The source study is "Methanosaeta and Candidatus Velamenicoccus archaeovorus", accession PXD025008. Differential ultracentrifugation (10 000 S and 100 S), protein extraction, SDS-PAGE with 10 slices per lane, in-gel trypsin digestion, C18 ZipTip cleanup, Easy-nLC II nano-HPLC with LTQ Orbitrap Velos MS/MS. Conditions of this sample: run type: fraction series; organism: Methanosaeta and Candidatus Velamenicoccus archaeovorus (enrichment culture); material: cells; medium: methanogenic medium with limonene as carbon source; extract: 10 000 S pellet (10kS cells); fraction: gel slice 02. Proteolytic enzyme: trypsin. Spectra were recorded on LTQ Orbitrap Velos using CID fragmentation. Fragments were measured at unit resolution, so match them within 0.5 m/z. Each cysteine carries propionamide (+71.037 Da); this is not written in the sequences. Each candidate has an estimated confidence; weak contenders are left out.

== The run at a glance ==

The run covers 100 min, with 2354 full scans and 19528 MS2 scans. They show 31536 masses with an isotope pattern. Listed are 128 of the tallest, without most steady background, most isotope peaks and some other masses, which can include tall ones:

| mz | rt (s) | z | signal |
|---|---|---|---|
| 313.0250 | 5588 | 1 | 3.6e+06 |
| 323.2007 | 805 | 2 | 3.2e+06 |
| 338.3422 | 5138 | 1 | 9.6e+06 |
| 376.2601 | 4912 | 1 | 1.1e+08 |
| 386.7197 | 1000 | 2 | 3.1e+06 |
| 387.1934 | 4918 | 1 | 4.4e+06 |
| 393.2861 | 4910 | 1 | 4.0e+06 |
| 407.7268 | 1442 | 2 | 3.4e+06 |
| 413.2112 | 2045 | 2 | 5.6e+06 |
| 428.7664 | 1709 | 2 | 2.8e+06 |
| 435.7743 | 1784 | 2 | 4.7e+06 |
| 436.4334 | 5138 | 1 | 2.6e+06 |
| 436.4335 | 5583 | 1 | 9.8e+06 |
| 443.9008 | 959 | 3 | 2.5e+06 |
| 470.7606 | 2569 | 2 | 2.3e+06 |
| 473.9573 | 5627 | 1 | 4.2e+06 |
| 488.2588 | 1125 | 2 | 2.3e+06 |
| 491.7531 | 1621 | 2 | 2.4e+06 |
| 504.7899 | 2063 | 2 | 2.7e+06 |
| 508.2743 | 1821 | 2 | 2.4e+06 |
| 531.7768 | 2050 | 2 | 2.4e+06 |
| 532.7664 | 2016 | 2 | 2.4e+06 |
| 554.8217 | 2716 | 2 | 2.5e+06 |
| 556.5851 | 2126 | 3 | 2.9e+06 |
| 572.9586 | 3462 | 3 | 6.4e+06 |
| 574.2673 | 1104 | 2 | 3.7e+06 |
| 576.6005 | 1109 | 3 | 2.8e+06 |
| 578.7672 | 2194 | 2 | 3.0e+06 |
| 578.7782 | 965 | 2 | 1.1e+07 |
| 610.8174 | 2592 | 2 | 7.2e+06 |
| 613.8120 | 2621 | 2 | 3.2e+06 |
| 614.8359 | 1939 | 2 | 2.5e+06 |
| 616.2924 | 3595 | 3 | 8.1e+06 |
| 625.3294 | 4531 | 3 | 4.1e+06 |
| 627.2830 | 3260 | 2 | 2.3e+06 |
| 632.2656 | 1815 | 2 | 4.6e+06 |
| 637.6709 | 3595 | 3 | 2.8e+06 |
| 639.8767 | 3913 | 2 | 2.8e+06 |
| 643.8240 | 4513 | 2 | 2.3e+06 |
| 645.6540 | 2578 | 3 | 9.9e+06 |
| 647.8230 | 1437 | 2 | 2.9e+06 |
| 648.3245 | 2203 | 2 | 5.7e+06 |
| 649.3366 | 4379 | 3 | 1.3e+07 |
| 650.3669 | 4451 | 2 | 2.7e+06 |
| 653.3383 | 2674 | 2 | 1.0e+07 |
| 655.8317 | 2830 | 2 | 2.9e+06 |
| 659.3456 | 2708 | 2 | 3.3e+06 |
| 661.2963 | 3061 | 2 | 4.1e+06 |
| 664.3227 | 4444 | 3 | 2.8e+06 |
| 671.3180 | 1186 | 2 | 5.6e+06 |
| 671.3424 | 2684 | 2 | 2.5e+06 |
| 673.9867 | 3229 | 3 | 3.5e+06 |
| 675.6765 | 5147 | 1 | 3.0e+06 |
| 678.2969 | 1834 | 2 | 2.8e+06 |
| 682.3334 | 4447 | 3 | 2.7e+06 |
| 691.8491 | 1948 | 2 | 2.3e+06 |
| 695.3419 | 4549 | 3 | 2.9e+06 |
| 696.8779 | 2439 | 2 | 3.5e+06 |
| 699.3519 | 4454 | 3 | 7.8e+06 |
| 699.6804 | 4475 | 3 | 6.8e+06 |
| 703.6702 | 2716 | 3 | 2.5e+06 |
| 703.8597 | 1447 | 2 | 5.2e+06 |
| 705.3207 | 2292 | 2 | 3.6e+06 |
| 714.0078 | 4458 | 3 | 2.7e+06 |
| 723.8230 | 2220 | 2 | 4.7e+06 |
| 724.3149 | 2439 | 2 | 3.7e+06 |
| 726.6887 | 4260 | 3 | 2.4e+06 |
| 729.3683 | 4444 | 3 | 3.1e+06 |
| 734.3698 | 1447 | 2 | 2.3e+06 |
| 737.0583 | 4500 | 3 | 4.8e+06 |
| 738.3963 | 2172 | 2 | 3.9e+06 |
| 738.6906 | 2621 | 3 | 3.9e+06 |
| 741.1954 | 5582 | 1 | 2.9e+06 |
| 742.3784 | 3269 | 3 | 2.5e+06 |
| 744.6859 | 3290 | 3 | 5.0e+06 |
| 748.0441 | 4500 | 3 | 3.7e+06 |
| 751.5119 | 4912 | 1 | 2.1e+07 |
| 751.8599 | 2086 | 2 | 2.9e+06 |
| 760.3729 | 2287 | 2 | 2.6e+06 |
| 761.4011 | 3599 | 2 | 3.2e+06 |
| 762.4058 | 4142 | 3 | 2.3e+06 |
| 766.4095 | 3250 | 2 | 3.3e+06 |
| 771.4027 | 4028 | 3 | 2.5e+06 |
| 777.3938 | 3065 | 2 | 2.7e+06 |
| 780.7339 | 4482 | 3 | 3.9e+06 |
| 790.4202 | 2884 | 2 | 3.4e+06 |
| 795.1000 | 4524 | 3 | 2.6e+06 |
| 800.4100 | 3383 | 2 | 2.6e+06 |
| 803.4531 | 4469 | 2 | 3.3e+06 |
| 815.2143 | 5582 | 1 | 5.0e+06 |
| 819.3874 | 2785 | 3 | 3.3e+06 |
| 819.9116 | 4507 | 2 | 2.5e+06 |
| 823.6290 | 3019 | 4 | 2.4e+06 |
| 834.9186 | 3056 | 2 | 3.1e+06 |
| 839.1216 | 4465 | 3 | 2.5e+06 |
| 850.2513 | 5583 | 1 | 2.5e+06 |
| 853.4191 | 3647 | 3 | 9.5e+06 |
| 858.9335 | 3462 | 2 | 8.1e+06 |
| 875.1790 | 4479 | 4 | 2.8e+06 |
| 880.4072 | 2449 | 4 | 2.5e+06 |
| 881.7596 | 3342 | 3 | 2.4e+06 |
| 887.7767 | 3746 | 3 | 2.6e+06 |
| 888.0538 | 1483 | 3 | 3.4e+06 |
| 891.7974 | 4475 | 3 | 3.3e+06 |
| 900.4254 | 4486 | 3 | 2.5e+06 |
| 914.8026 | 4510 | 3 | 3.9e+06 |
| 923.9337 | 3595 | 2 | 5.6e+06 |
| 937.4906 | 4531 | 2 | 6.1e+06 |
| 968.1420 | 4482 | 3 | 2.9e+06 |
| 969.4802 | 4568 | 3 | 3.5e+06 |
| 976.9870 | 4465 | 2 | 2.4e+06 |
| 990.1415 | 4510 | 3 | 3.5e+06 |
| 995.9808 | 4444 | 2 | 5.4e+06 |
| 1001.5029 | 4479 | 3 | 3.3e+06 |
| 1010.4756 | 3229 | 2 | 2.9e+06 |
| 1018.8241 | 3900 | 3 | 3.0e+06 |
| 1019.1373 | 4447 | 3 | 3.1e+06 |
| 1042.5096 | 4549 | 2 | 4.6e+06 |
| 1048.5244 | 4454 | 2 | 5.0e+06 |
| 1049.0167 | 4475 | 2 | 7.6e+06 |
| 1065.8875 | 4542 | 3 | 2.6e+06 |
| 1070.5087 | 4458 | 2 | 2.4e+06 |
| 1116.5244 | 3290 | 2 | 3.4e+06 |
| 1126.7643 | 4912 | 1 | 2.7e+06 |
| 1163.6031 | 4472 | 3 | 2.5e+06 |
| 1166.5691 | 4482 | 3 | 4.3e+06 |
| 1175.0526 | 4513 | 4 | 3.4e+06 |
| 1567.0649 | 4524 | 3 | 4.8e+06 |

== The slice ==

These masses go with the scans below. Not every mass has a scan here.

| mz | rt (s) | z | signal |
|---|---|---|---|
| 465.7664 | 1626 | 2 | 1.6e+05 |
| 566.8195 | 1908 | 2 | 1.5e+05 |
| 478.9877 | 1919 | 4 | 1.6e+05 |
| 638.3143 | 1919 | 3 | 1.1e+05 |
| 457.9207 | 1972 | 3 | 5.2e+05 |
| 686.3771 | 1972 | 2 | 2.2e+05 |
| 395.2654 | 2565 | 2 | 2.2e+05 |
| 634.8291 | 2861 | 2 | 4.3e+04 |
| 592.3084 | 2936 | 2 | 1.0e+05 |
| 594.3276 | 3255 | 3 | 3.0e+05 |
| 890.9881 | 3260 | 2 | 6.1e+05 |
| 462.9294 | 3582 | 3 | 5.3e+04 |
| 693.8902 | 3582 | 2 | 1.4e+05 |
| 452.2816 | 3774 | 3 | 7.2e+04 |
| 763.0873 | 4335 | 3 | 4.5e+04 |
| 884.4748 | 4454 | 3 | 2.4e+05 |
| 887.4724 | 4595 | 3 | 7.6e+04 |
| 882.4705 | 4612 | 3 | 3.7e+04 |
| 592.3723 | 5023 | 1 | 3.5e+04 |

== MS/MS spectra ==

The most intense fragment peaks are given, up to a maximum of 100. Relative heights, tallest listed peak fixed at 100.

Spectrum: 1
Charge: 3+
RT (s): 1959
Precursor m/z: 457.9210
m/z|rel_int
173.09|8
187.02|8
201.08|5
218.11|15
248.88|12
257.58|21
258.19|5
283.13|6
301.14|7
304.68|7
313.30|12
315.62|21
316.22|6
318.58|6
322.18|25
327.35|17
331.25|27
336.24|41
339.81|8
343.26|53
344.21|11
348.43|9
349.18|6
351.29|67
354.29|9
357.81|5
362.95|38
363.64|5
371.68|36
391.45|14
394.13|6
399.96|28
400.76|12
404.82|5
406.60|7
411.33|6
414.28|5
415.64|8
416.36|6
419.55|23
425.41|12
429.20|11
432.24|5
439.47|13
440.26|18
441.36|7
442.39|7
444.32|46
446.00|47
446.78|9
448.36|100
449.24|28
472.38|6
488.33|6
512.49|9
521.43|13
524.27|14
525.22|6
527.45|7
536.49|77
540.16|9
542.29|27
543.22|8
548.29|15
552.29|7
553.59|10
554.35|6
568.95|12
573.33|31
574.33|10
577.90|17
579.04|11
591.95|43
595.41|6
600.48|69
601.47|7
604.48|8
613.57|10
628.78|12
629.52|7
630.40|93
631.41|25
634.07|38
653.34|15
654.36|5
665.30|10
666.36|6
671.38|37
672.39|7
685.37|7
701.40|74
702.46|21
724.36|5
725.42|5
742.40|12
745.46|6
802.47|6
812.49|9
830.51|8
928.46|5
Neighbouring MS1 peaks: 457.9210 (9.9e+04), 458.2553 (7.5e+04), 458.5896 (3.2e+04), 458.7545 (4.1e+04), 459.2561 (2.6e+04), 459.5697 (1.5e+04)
Assigned peaks: b2 173.09, y2-NH3 201.08, y2 218.11, b3-H2O 283.13, b3 301.14, y6++ 315.62, b6-H2O++ 327.35, y3 331.25, b6++ 336.24, y7++ 351.29, b7++ 371.68, y8++ 415.64, b4 429.20, y4 444.32, y9++ 472.38, b10++ 521.43, b5-H2O 524.27, y10++ 536.49, b5 542.29, b5 isotope 543.22, b11-H2O++ 568.95, y5 573.33, y5 isotope 574.33, b11++ 577.90, y11++ 600.48, b12++ 613.57, y12++ 628.78, y6 630.40, y6 isotope 631.41, b6-H2O 653.34, b6 671.38, b6 isotope 672.39, y7 701.40, y7 isotope 702.46, b7-H2O 724.36, b7 742.40, y8 830.51, b9 928.46
Possible sequences:
1. DGQKIEAGELIAK, 99%

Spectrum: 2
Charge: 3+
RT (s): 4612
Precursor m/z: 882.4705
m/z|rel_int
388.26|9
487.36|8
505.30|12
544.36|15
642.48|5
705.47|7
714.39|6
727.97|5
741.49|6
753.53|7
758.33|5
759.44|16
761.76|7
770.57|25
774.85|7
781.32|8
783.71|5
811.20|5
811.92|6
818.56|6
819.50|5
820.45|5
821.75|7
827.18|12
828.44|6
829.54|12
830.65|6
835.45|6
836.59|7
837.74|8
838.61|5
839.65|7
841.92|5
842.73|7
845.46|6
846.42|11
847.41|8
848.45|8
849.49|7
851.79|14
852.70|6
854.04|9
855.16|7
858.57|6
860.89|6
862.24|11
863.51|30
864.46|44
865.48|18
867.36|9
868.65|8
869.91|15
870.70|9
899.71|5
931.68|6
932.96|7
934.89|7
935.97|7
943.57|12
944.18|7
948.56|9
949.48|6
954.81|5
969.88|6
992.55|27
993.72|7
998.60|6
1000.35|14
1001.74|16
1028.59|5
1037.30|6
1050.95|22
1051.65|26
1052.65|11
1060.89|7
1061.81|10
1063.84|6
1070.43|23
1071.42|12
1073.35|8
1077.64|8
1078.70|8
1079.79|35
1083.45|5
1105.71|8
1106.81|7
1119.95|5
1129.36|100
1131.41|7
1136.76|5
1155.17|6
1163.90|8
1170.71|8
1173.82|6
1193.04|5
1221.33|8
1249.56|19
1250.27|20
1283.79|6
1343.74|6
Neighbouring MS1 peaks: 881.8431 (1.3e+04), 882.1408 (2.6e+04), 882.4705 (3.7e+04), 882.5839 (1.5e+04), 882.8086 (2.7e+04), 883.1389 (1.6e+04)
Assigned peaks: y3 388.26, y4 487.36, a6 505.30, y5 544.36, y7 714.39, b8 759.44, b17++ 770.57, b18++ 827.18, y8 829.54, y8 isotope 830.65, y19++ 943.57, y9 992.55, y9 isotope 993.72, y20++ 1000.35, b21++ 1001.74, b11 1028.59, b22++ 1050.95, b23++ 1079.79, y10 1105.71, y10 isotope 1106.81, b24++ 1129.36, b13 1170.71, b26++ 1249.56, b14 1283.79
Possible sequences:
1. GMGEASLLPTAAAIANAIYDAVGVQIK picked at isotope +1, 90%

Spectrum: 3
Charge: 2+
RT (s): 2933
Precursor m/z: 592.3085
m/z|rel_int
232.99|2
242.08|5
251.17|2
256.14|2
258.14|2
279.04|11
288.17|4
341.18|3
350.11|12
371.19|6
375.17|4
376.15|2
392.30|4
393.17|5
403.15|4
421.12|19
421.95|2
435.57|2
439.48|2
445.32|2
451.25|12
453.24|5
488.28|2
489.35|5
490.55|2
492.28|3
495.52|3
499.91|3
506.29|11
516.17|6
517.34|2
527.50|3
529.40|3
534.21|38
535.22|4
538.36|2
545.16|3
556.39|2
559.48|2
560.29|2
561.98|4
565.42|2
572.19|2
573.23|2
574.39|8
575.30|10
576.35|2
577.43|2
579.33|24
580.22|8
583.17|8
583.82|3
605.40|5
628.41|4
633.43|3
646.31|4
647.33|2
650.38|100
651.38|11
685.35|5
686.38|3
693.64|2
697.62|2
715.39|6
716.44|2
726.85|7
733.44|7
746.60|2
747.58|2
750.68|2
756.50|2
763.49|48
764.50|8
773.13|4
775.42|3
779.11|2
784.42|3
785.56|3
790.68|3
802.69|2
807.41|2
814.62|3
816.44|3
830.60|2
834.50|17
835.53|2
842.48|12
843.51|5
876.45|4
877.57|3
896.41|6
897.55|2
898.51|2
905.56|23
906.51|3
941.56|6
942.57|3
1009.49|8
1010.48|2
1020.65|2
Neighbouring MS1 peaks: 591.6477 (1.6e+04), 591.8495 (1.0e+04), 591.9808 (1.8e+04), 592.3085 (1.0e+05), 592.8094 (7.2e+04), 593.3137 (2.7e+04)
Assigned peaks: b2 279.04, y2 288.17, b3 350.11, a4 393.17, b4-H2O 403.15, b4 421.12, b4 isotope 421.95, y3 451.25, a5 506.29, b5-H2O 516.17, b5-H2O isotope 517.34, b5 534.21, b5 isotope 535.22, y4 579.33, y4 isotope 580.22, precursor-H2O++ 583.17, b6 605.40, y5 650.38, y5 isotope 651.38, b7-H2O 715.39, b7-H2O isotope 716.44, b7 733.44, y6 763.49, y6 isotope 764.50, y7 834.50, y7 isotope 835.53, b8 896.41, b8 isotope 897.55, y8 905.56, y8 isotope 906.51, b9 1009.49, b9 isotope 1010.48
Possible sequences:
1. YDAAIAQYLR, 99%

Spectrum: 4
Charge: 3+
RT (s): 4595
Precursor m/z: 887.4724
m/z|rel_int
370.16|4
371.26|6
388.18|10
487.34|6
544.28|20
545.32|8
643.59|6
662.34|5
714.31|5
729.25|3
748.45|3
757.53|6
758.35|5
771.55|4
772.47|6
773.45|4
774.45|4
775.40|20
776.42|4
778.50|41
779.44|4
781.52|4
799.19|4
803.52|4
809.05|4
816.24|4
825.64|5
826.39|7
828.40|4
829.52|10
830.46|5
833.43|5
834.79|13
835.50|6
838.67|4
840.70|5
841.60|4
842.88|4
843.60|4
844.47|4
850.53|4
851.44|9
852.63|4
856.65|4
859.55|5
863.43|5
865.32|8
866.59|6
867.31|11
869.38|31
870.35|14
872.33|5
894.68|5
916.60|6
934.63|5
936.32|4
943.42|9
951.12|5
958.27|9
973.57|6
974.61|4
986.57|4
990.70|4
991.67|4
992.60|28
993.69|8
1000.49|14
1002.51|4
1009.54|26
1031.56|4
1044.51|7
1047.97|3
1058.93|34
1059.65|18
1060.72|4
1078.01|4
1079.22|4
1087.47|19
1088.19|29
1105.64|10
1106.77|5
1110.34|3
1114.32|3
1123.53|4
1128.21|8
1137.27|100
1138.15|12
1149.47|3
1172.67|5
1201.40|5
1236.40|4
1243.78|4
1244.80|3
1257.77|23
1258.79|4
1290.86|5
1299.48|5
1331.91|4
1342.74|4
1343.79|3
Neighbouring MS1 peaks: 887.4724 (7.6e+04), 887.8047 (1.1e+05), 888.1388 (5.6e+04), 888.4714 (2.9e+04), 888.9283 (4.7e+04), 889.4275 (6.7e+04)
Assigned peaks: y3-NH3 371.26, y3 388.18, y4 487.34, y5 544.28, y5 isotope 545.32, b7 662.34, b8 775.40, b8 isotope 776.42, b17++ 778.50, y16++ 809.05, y8 829.52, y8 isotope 830.46, b18++ 834.79, y19++ 943.42, b10 973.57, y9 992.60, y9 isotope 993.69, b21-H2O++ or y20++ 1000.49, b21++ 1009.54, b11 1044.51, b22++ 1058.93, b23++ or a12 1087.47, y10 1105.64, y10 isotope 1106.77, b24-H2O++ 1128.21, b24++ 1137.27, b26++ 1257.77
Possible sequences:
1. GM[Oxidation]GEASLLPTAAAIANAIYDAVGVQIK, 99%

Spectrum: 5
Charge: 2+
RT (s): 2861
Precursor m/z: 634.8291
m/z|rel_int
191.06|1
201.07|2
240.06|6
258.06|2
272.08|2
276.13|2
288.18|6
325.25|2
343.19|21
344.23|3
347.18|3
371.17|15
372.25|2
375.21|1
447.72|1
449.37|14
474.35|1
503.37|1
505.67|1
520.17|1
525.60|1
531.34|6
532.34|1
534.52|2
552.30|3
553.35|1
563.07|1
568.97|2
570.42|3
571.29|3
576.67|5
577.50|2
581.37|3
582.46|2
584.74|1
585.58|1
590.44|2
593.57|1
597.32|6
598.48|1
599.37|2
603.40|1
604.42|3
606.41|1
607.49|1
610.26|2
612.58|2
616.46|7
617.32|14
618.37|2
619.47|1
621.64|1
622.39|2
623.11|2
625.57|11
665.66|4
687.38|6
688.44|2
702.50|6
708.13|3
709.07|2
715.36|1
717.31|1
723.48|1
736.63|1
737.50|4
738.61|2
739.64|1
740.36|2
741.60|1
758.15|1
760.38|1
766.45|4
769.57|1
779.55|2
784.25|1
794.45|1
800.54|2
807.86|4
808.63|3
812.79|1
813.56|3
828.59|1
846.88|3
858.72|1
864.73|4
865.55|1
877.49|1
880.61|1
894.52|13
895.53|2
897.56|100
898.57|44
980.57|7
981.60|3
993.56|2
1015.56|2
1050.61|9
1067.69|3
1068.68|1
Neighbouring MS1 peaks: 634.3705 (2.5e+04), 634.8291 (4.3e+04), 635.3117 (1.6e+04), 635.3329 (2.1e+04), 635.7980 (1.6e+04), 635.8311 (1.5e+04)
Assigned peaks: a4 347.18, y3-H2O 371.17, y3-H2O isotope 372.25, y4 552.30, y4 isotope 553.35, y10++ 599.37, precursor-H2O++ 625.57, y6 766.45, y7 894.52, y7 isotope 895.53, y9 1050.61
Possible sequences:
1. AFGVQDVYIEK, 90%

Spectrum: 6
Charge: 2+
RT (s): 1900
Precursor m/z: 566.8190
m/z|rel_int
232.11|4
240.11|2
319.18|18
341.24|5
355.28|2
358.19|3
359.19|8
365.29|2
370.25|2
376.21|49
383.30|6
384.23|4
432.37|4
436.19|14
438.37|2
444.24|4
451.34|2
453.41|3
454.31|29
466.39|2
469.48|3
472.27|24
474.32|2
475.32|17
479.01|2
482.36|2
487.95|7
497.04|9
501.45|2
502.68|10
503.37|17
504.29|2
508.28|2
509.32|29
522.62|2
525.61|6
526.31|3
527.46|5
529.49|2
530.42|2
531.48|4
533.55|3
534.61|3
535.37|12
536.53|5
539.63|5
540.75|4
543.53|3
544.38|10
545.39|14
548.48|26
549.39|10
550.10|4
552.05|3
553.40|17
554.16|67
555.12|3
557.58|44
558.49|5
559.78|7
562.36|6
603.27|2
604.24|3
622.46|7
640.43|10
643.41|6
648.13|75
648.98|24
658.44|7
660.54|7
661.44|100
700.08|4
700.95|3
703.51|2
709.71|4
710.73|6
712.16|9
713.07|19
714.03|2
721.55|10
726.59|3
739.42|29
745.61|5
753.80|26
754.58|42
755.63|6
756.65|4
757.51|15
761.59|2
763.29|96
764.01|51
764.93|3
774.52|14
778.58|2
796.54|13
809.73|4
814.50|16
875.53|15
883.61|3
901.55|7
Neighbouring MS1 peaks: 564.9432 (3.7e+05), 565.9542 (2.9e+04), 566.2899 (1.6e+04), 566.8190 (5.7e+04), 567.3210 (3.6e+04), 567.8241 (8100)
Assigned peaks: y2 232.11, b3-H2O 240.11, y3 319.18, b4-H2O 341.24, y4-H2O 358.19, y4 376.21, b5-H2O 454.31, b5 472.27, y5 475.32, b6-H2O 553.40, precursor-H2O++ 557.58, y6 562.36, b7-H2O 640.43, y7-H2O 643.41, b7 658.44, y7 661.44, b8-H2O 739.42, b8 757.51, y8 774.52, b9-H2O 796.54, b9 814.50, y9 875.53, b10-H2O 883.61, b10 901.55
Possible sequences:
1. ASVTIVSVGSGR, 99%

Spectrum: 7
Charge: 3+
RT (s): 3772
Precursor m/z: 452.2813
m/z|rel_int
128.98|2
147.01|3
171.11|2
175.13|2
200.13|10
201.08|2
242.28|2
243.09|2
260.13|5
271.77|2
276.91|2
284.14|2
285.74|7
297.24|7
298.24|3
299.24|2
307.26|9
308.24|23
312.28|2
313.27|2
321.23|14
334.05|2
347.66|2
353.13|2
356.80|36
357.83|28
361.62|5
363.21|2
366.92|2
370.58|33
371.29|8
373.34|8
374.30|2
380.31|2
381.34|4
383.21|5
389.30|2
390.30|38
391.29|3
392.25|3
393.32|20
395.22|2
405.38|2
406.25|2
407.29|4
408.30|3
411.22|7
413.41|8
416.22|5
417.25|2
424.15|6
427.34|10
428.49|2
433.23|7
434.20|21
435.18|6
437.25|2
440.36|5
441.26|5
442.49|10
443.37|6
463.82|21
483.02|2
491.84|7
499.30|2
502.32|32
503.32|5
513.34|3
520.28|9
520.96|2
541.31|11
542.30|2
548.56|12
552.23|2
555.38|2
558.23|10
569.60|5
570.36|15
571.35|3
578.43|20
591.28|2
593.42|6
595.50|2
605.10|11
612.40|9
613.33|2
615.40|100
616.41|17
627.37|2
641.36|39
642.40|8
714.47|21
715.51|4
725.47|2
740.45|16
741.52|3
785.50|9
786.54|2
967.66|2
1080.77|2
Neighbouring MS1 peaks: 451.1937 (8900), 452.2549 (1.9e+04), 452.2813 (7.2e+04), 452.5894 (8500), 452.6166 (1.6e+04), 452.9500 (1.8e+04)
Assigned peaks: y1 147.01, b2 200.13, y2 260.13, b6++ 285.74, y5++ 308.24, b7++ 321.23, b8++ 370.58, y3 373.34, y3 isotope 374.30, y7++ 393.32, b9++ 427.34, b10++ 491.84, y4 502.32, y4 isotope 503.32, b11++ 548.56, b6 570.36, b6 isotope 571.35, y11++ 578.43, b12++ 605.10, y5 615.40, y5 isotope 616.41, b7 641.36, y6 714.47, y6 isotope 715.51, b8 740.45, b8 isotope 741.52, y7 785.50, y7 isotope 786.54
Possible sequences:
1. AKIGAEAVLELLK, 99%

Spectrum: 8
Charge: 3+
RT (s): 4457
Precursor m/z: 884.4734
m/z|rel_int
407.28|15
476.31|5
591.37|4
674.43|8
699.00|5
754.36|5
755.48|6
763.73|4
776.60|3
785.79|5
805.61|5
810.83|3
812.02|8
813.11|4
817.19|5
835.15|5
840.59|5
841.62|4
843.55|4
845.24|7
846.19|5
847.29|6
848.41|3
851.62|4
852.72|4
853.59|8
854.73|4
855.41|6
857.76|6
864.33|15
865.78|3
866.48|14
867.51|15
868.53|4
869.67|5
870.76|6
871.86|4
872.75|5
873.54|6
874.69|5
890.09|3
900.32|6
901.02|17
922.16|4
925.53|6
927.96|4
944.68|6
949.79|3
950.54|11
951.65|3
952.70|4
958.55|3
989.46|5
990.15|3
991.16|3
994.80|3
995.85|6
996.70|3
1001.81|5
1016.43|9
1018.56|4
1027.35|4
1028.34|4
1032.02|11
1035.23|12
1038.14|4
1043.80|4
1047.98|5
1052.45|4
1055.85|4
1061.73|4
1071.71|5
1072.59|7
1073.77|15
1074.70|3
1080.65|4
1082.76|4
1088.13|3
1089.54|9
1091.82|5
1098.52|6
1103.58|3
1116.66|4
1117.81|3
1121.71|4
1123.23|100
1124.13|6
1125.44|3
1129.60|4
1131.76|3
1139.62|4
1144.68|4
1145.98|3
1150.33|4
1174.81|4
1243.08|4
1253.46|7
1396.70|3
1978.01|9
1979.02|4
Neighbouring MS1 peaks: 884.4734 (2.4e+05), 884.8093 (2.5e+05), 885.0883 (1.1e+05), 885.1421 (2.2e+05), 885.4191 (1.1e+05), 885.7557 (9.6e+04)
Assigned peaks: y3 407.28, y6 674.43, y8 873.54, b18++ 890.09, b19++ 925.53, y9 944.68, b21++ 1038.14, b22++ or b11 1073.77, b23++ 1123.23, y11 1144.68, b12 1174.81, b20 1978.01, b20 isotope 1979.02
Possible sequences:
1. ASYQVLGGALLTADFTVAAQPAVPYK, 90%

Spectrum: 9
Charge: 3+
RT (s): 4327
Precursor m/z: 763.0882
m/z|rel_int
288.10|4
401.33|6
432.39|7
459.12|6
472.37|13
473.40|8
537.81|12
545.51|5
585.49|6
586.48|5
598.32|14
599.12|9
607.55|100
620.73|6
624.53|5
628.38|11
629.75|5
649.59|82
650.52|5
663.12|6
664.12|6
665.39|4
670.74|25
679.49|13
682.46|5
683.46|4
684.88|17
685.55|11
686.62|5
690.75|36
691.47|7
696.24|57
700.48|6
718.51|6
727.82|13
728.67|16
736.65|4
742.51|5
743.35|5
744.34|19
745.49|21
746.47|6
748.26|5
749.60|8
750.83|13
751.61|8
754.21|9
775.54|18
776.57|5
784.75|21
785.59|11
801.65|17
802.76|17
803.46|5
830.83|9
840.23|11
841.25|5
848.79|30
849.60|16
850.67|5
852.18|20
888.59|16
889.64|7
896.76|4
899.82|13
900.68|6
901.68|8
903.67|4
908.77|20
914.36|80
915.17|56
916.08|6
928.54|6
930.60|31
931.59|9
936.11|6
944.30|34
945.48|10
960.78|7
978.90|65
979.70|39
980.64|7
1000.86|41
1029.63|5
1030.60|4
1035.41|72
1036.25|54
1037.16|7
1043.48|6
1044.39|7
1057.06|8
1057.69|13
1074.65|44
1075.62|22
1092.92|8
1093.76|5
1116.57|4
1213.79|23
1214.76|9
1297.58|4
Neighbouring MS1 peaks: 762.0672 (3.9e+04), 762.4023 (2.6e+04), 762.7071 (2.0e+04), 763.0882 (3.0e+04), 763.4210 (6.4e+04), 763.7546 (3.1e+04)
Assigned peaks: y3 401.33, b3 432.39, y4 472.37, b9++ 537.81, y5 585.49, y11++ 607.55, b5 628.38, b12++ 679.49, y13++ 700.48, b13++ 744.34, b6 775.54, b6 isotope 776.57, y7 or b14++ 801.65, y15++ 830.83, b15++ 852.18, b7 888.59, b7 isotope 889.64, b16++ 908.77, y8 930.60, y8 isotope 931.59, b17++ 944.30, b18++ 1000.86, y9 1029.63, b9 1074.65, b9 isotope 1075.62, y11 1213.79, y11 isotope 1214.76
Possible sequences:
1. RFQPVFIGEPSVEDTIAILR, 99%

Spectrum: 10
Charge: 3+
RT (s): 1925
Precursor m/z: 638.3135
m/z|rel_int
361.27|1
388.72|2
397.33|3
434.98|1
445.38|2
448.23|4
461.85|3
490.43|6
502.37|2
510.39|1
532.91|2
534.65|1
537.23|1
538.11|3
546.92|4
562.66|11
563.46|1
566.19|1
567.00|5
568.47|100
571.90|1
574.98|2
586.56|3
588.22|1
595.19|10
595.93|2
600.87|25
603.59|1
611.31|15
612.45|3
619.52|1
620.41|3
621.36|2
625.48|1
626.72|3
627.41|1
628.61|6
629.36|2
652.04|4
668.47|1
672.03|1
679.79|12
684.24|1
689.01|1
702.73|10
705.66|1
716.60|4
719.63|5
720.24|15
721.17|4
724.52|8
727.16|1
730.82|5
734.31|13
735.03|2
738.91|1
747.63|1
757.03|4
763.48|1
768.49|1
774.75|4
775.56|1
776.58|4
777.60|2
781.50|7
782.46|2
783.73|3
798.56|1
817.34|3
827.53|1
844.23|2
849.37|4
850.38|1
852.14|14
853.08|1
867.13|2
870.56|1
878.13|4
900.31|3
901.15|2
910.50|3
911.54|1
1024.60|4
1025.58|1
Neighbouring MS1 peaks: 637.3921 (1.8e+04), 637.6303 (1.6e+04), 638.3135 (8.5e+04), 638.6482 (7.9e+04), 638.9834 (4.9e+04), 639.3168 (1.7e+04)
Assigned peaks: y4 448.23, b8++ 502.37, b9++ 567.00, y14+++ 568.47, y15+++ 600.87, y5 611.31, y5 isotope 612.45, b11++ 652.04, y12++ 719.63, y6 724.52, b6 776.58, b6 isotope 777.60, y7 781.50, y7 isotope 782.46, y14++ 852.14, y8 910.50, y8 isotope 911.54, y9 1024.60, y9 isotope 1025.58
Possible sequences:
1. IPHQYHLNEGIYSGER, 99%

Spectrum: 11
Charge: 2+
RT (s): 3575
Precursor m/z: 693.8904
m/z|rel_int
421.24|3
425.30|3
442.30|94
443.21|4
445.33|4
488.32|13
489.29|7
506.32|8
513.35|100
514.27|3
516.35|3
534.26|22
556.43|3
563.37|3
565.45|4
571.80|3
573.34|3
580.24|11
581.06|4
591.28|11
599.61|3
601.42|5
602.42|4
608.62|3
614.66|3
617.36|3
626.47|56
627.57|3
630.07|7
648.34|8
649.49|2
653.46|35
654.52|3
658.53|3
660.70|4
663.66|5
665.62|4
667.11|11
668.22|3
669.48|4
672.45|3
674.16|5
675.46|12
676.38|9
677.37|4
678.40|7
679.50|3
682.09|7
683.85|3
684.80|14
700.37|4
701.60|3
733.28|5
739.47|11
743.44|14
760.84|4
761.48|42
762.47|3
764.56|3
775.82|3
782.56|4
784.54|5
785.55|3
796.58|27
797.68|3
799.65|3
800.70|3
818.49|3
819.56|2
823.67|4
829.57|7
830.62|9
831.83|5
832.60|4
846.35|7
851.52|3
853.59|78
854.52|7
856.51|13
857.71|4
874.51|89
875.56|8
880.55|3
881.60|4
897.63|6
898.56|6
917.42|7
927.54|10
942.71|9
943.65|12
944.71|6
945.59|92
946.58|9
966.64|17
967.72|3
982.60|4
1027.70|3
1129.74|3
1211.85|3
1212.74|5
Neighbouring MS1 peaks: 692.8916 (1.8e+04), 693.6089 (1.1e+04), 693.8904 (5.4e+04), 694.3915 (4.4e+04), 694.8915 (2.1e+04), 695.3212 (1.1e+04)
Assigned peaks: b4 421.24, y4-NH3 425.30, y4 442.30, y4 isotope 443.21, a5 506.32, y5 513.35, y5 isotope 514.27, b5-H2O 516.35, b5 534.26, a6 563.37, b6-H2O 573.34, b6 591.28, y6 626.47, y6 isotope 627.57, b7 648.34, b7 isotope 649.49, precursor-H2O++ 684.80, y7 739.47, b8-H2O 743.44, b8 761.48, b8 isotope 762.47, y8 796.58, y8 isotope 797.68, y9 853.59, y9 isotope 854.52, b9-H2O 856.51, b9 874.51, b9 isotope 875.56, b10-H2O 927.54, b10 945.59, b10 isotope 946.58, y10 966.64, y10 isotope 967.72, y11 1129.74, b13 1212.74
Possible sequences:
1. GAEYLGGLIAPGLR, 99%

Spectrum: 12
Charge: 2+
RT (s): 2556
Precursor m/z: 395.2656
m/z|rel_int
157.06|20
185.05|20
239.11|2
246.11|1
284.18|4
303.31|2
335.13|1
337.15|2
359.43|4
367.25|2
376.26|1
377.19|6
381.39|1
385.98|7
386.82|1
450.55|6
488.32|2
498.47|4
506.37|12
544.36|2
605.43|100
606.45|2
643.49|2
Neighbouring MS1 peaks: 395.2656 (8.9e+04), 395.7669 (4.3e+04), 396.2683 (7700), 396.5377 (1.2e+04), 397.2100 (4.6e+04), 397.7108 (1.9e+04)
Assigned peaks: a2 157.06, b2 185.05, b3 284.18, y5++ 303.31, y3 359.43, y4 506.37, b5 544.36, y5 605.43, y5 isotope 606.45, b6 643.49
Possible sequences:
1. AIVFIVK, 99%

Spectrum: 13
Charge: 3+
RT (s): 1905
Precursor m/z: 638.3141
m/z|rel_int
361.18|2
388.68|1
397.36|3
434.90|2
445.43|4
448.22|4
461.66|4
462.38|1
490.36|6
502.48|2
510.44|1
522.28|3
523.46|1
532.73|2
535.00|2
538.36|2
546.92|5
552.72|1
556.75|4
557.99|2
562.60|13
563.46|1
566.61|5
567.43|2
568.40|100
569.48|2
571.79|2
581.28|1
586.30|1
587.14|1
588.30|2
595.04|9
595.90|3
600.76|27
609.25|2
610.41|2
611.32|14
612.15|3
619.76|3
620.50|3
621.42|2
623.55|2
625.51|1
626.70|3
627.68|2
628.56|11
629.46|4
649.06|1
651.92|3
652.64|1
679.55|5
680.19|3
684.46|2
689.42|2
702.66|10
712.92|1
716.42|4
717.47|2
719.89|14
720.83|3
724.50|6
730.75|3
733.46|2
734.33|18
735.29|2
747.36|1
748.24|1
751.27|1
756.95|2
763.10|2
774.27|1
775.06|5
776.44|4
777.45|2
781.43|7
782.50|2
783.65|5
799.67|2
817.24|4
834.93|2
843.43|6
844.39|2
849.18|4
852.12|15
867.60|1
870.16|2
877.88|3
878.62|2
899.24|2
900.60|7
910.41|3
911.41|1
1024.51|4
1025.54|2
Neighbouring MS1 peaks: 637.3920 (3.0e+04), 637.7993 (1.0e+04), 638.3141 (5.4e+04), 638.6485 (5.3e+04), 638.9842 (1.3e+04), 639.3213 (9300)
Same precursor as scan 10 and at about the same time. Recurring here: that scan's y4, y5, y7, y8, y9, y14++, y14+++ and y15+++.
Assigned peaks: y4 448.22, y14-H2O+++ or y14-NH3+++ 562.60, y14+++ 568.40, y15+++ 600.76, y5 611.32, y5 isotope 612.15, b11++ 651.92, b12++ 733.46, b6 776.44, b6 isotope 777.45, y7 781.43, y7 isotope 782.50, y14++ 852.12, y15++ 900.60, y8 910.41, y8 isotope 911.41, y9 1024.51, y9 isotope 1025.54
Possible sequences:
1. IPHQYHLNEGIYSGER, 99%

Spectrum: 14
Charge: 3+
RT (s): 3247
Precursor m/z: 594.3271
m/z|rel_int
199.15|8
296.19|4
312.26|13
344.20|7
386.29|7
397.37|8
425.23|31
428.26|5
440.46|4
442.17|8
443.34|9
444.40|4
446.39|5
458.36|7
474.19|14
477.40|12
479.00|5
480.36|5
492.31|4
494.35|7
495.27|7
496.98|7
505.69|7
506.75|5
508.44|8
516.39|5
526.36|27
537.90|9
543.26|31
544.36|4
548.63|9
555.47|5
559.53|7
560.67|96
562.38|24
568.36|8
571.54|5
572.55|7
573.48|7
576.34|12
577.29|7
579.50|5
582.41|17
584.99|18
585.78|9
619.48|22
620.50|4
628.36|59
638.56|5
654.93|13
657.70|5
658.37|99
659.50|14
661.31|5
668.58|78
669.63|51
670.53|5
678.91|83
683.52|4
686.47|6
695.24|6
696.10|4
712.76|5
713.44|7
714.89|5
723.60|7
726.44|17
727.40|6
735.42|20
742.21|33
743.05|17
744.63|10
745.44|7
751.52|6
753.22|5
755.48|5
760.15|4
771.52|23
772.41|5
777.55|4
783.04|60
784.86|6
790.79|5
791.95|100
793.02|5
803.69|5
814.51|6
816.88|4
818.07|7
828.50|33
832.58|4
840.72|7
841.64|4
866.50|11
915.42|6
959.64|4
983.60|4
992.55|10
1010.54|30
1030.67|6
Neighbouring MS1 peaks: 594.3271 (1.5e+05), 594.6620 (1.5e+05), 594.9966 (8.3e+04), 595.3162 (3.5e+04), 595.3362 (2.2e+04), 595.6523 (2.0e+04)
Assigned peaks: b2 199.15, b3 312.26, b4 425.23, y4-H2O 428.26, y4 446.39, b9++ 477.40, b5-H2O 508.44, b5 526.36, y5 543.26, y5 isotope 544.36, b11++ 562.38, y12++ 628.36, y6 658.37, y6 isotope 659.50, b13++ 668.58, y13++ 678.91, y14++ 735.42, b7 751.52, y7 771.52, y7 isotope 772.41, y15++ 791.95, y8 828.50, b8 866.50, y9 915.42, b10-H2O 992.55, b10 1010.54
Possible sequences:
1. VVLITPQDSGIDPDLAK, 99%

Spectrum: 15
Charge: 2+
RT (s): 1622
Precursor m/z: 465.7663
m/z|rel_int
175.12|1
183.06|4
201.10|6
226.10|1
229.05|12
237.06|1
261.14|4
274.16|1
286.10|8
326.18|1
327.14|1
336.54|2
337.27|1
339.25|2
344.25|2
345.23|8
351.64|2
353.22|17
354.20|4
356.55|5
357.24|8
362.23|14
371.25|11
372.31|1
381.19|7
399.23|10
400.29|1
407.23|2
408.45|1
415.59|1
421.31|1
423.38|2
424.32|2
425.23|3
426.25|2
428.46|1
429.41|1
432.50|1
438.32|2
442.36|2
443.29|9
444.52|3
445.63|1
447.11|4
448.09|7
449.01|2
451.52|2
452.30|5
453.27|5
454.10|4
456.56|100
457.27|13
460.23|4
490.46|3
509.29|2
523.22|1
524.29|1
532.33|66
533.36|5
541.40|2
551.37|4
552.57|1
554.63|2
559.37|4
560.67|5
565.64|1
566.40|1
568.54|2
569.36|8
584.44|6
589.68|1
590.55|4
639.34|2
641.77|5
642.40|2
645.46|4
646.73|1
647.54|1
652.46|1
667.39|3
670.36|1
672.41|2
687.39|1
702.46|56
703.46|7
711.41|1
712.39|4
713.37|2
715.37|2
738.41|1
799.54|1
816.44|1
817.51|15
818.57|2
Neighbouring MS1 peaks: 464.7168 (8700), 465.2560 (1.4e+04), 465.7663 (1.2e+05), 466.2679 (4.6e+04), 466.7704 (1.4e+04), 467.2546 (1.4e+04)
Assigned peaks: a2 201.10, b2 229.05, y2 261.14, b3 286.10, y3-NH3 345.23, y3 362.23, a4 371.25, b4-H2O 381.19, b4 399.23, b4 isotope 400.29, y4-H2O 443.29, b5-H2O 452.30, precursor-H2O++ 456.56, y5 532.33, y5 isotope 533.36, b6-H2O 551.37, b6-H2O isotope 552.57, b6 569.36, y6 645.46, y7 702.46, y7 isotope 703.46, y8 817.51, y8 isotope 818.57
Possible sequences:
1. IDGLAVTNK, 99%

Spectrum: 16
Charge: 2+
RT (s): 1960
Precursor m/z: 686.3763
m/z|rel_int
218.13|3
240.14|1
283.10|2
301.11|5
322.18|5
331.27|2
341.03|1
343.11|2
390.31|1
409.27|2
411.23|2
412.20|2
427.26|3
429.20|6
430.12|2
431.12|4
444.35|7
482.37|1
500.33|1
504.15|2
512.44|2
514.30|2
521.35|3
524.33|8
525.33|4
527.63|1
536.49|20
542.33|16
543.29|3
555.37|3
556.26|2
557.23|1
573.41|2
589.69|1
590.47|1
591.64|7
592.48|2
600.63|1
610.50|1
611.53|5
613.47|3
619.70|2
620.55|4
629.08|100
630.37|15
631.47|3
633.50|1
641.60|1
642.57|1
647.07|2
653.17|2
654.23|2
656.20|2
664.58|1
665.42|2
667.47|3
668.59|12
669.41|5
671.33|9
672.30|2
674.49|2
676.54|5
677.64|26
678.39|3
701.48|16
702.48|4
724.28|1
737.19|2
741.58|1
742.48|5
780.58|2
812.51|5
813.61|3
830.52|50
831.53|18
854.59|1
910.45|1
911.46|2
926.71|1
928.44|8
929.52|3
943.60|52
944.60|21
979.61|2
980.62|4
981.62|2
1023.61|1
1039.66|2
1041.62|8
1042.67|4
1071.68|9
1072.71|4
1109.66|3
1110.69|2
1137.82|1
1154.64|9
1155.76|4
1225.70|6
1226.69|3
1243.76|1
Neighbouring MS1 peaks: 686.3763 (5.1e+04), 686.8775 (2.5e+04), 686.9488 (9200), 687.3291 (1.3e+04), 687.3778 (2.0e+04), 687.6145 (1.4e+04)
Same neutral mass as scan 1, in a different charge state and at about the same time. The peaks in common include that scan's y3, y4, y5, y6, y7, y8, y10++ and y12++.
Assigned peaks: y2 218.13, b3 301.11, y3 331.27, b4-H2O 411.23, y4-NH3 427.26, b4 429.20, b4 isotope 430.12, y4 444.35, b5-H2O 524.33, y10++ 536.49, b5 542.33, b5 isotope 543.29, y5-H2O 555.37, y5 573.41, y12++ 629.08, y6 630.37, y6 isotope 631.47, b6 671.33, b6 isotope 672.30, precursor-H2O++ 677.64, y7 701.48, y7 isotope 702.48, b7 742.48, y8-H2O 812.51, y8-H2O isotope 813.61, y8 830.52, y8 isotope 831.53, b9 928.44, b9 isotope 929.52, y9 943.60, y9 isotope 944.60, b10 1041.62, b10 isotope 1042.67, y10 1071.68, y10 isotope 1072.71, b11 1154.64, b11 isotope 1155.76, b12 1225.70, b12 isotope 1226.69
Possible sequences:
1. DGQKIEAGELIAK, 99%

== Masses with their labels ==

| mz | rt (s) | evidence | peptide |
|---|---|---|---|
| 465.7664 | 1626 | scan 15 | IDGLAVTNK |
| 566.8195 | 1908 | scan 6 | ASVTIVSVGSGR |
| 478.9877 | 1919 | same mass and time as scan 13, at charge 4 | IPHQYHLNEGIYSGER |
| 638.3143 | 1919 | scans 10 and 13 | IPHQYHLNEGIYSGER |
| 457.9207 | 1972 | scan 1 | DGQKIEAGELIAK |
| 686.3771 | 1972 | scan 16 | DGQKIEAGELIAK |
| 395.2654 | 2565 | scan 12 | AIVFIVK |
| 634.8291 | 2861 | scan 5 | AFGVQDVYIEK |
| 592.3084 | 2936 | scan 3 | YDAAIAQYLR |
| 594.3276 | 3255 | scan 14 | VVLITPQDSGIDPDLAK |
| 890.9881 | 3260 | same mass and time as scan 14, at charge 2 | VVLITPQDSGIDPDLAK |
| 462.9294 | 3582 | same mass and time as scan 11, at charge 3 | GAEYLGGLIAPGLR |
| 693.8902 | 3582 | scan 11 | GAEYLGGLIAPGLR |
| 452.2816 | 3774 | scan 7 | AKIGAEAVLELLK |
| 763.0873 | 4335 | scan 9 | RFQPVFIGEPSVEDTIAILR |
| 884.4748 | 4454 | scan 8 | ASYQVLGGALLTADFTVAAQPAVPYK |
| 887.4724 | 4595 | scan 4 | GM[Oxidation]GEASLLPTAAAIANAIYDAVGVQIK |
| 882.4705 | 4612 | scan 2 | GMGEASLLPTAAAIANAIYDAVGVQIK picked at isotope +1 |
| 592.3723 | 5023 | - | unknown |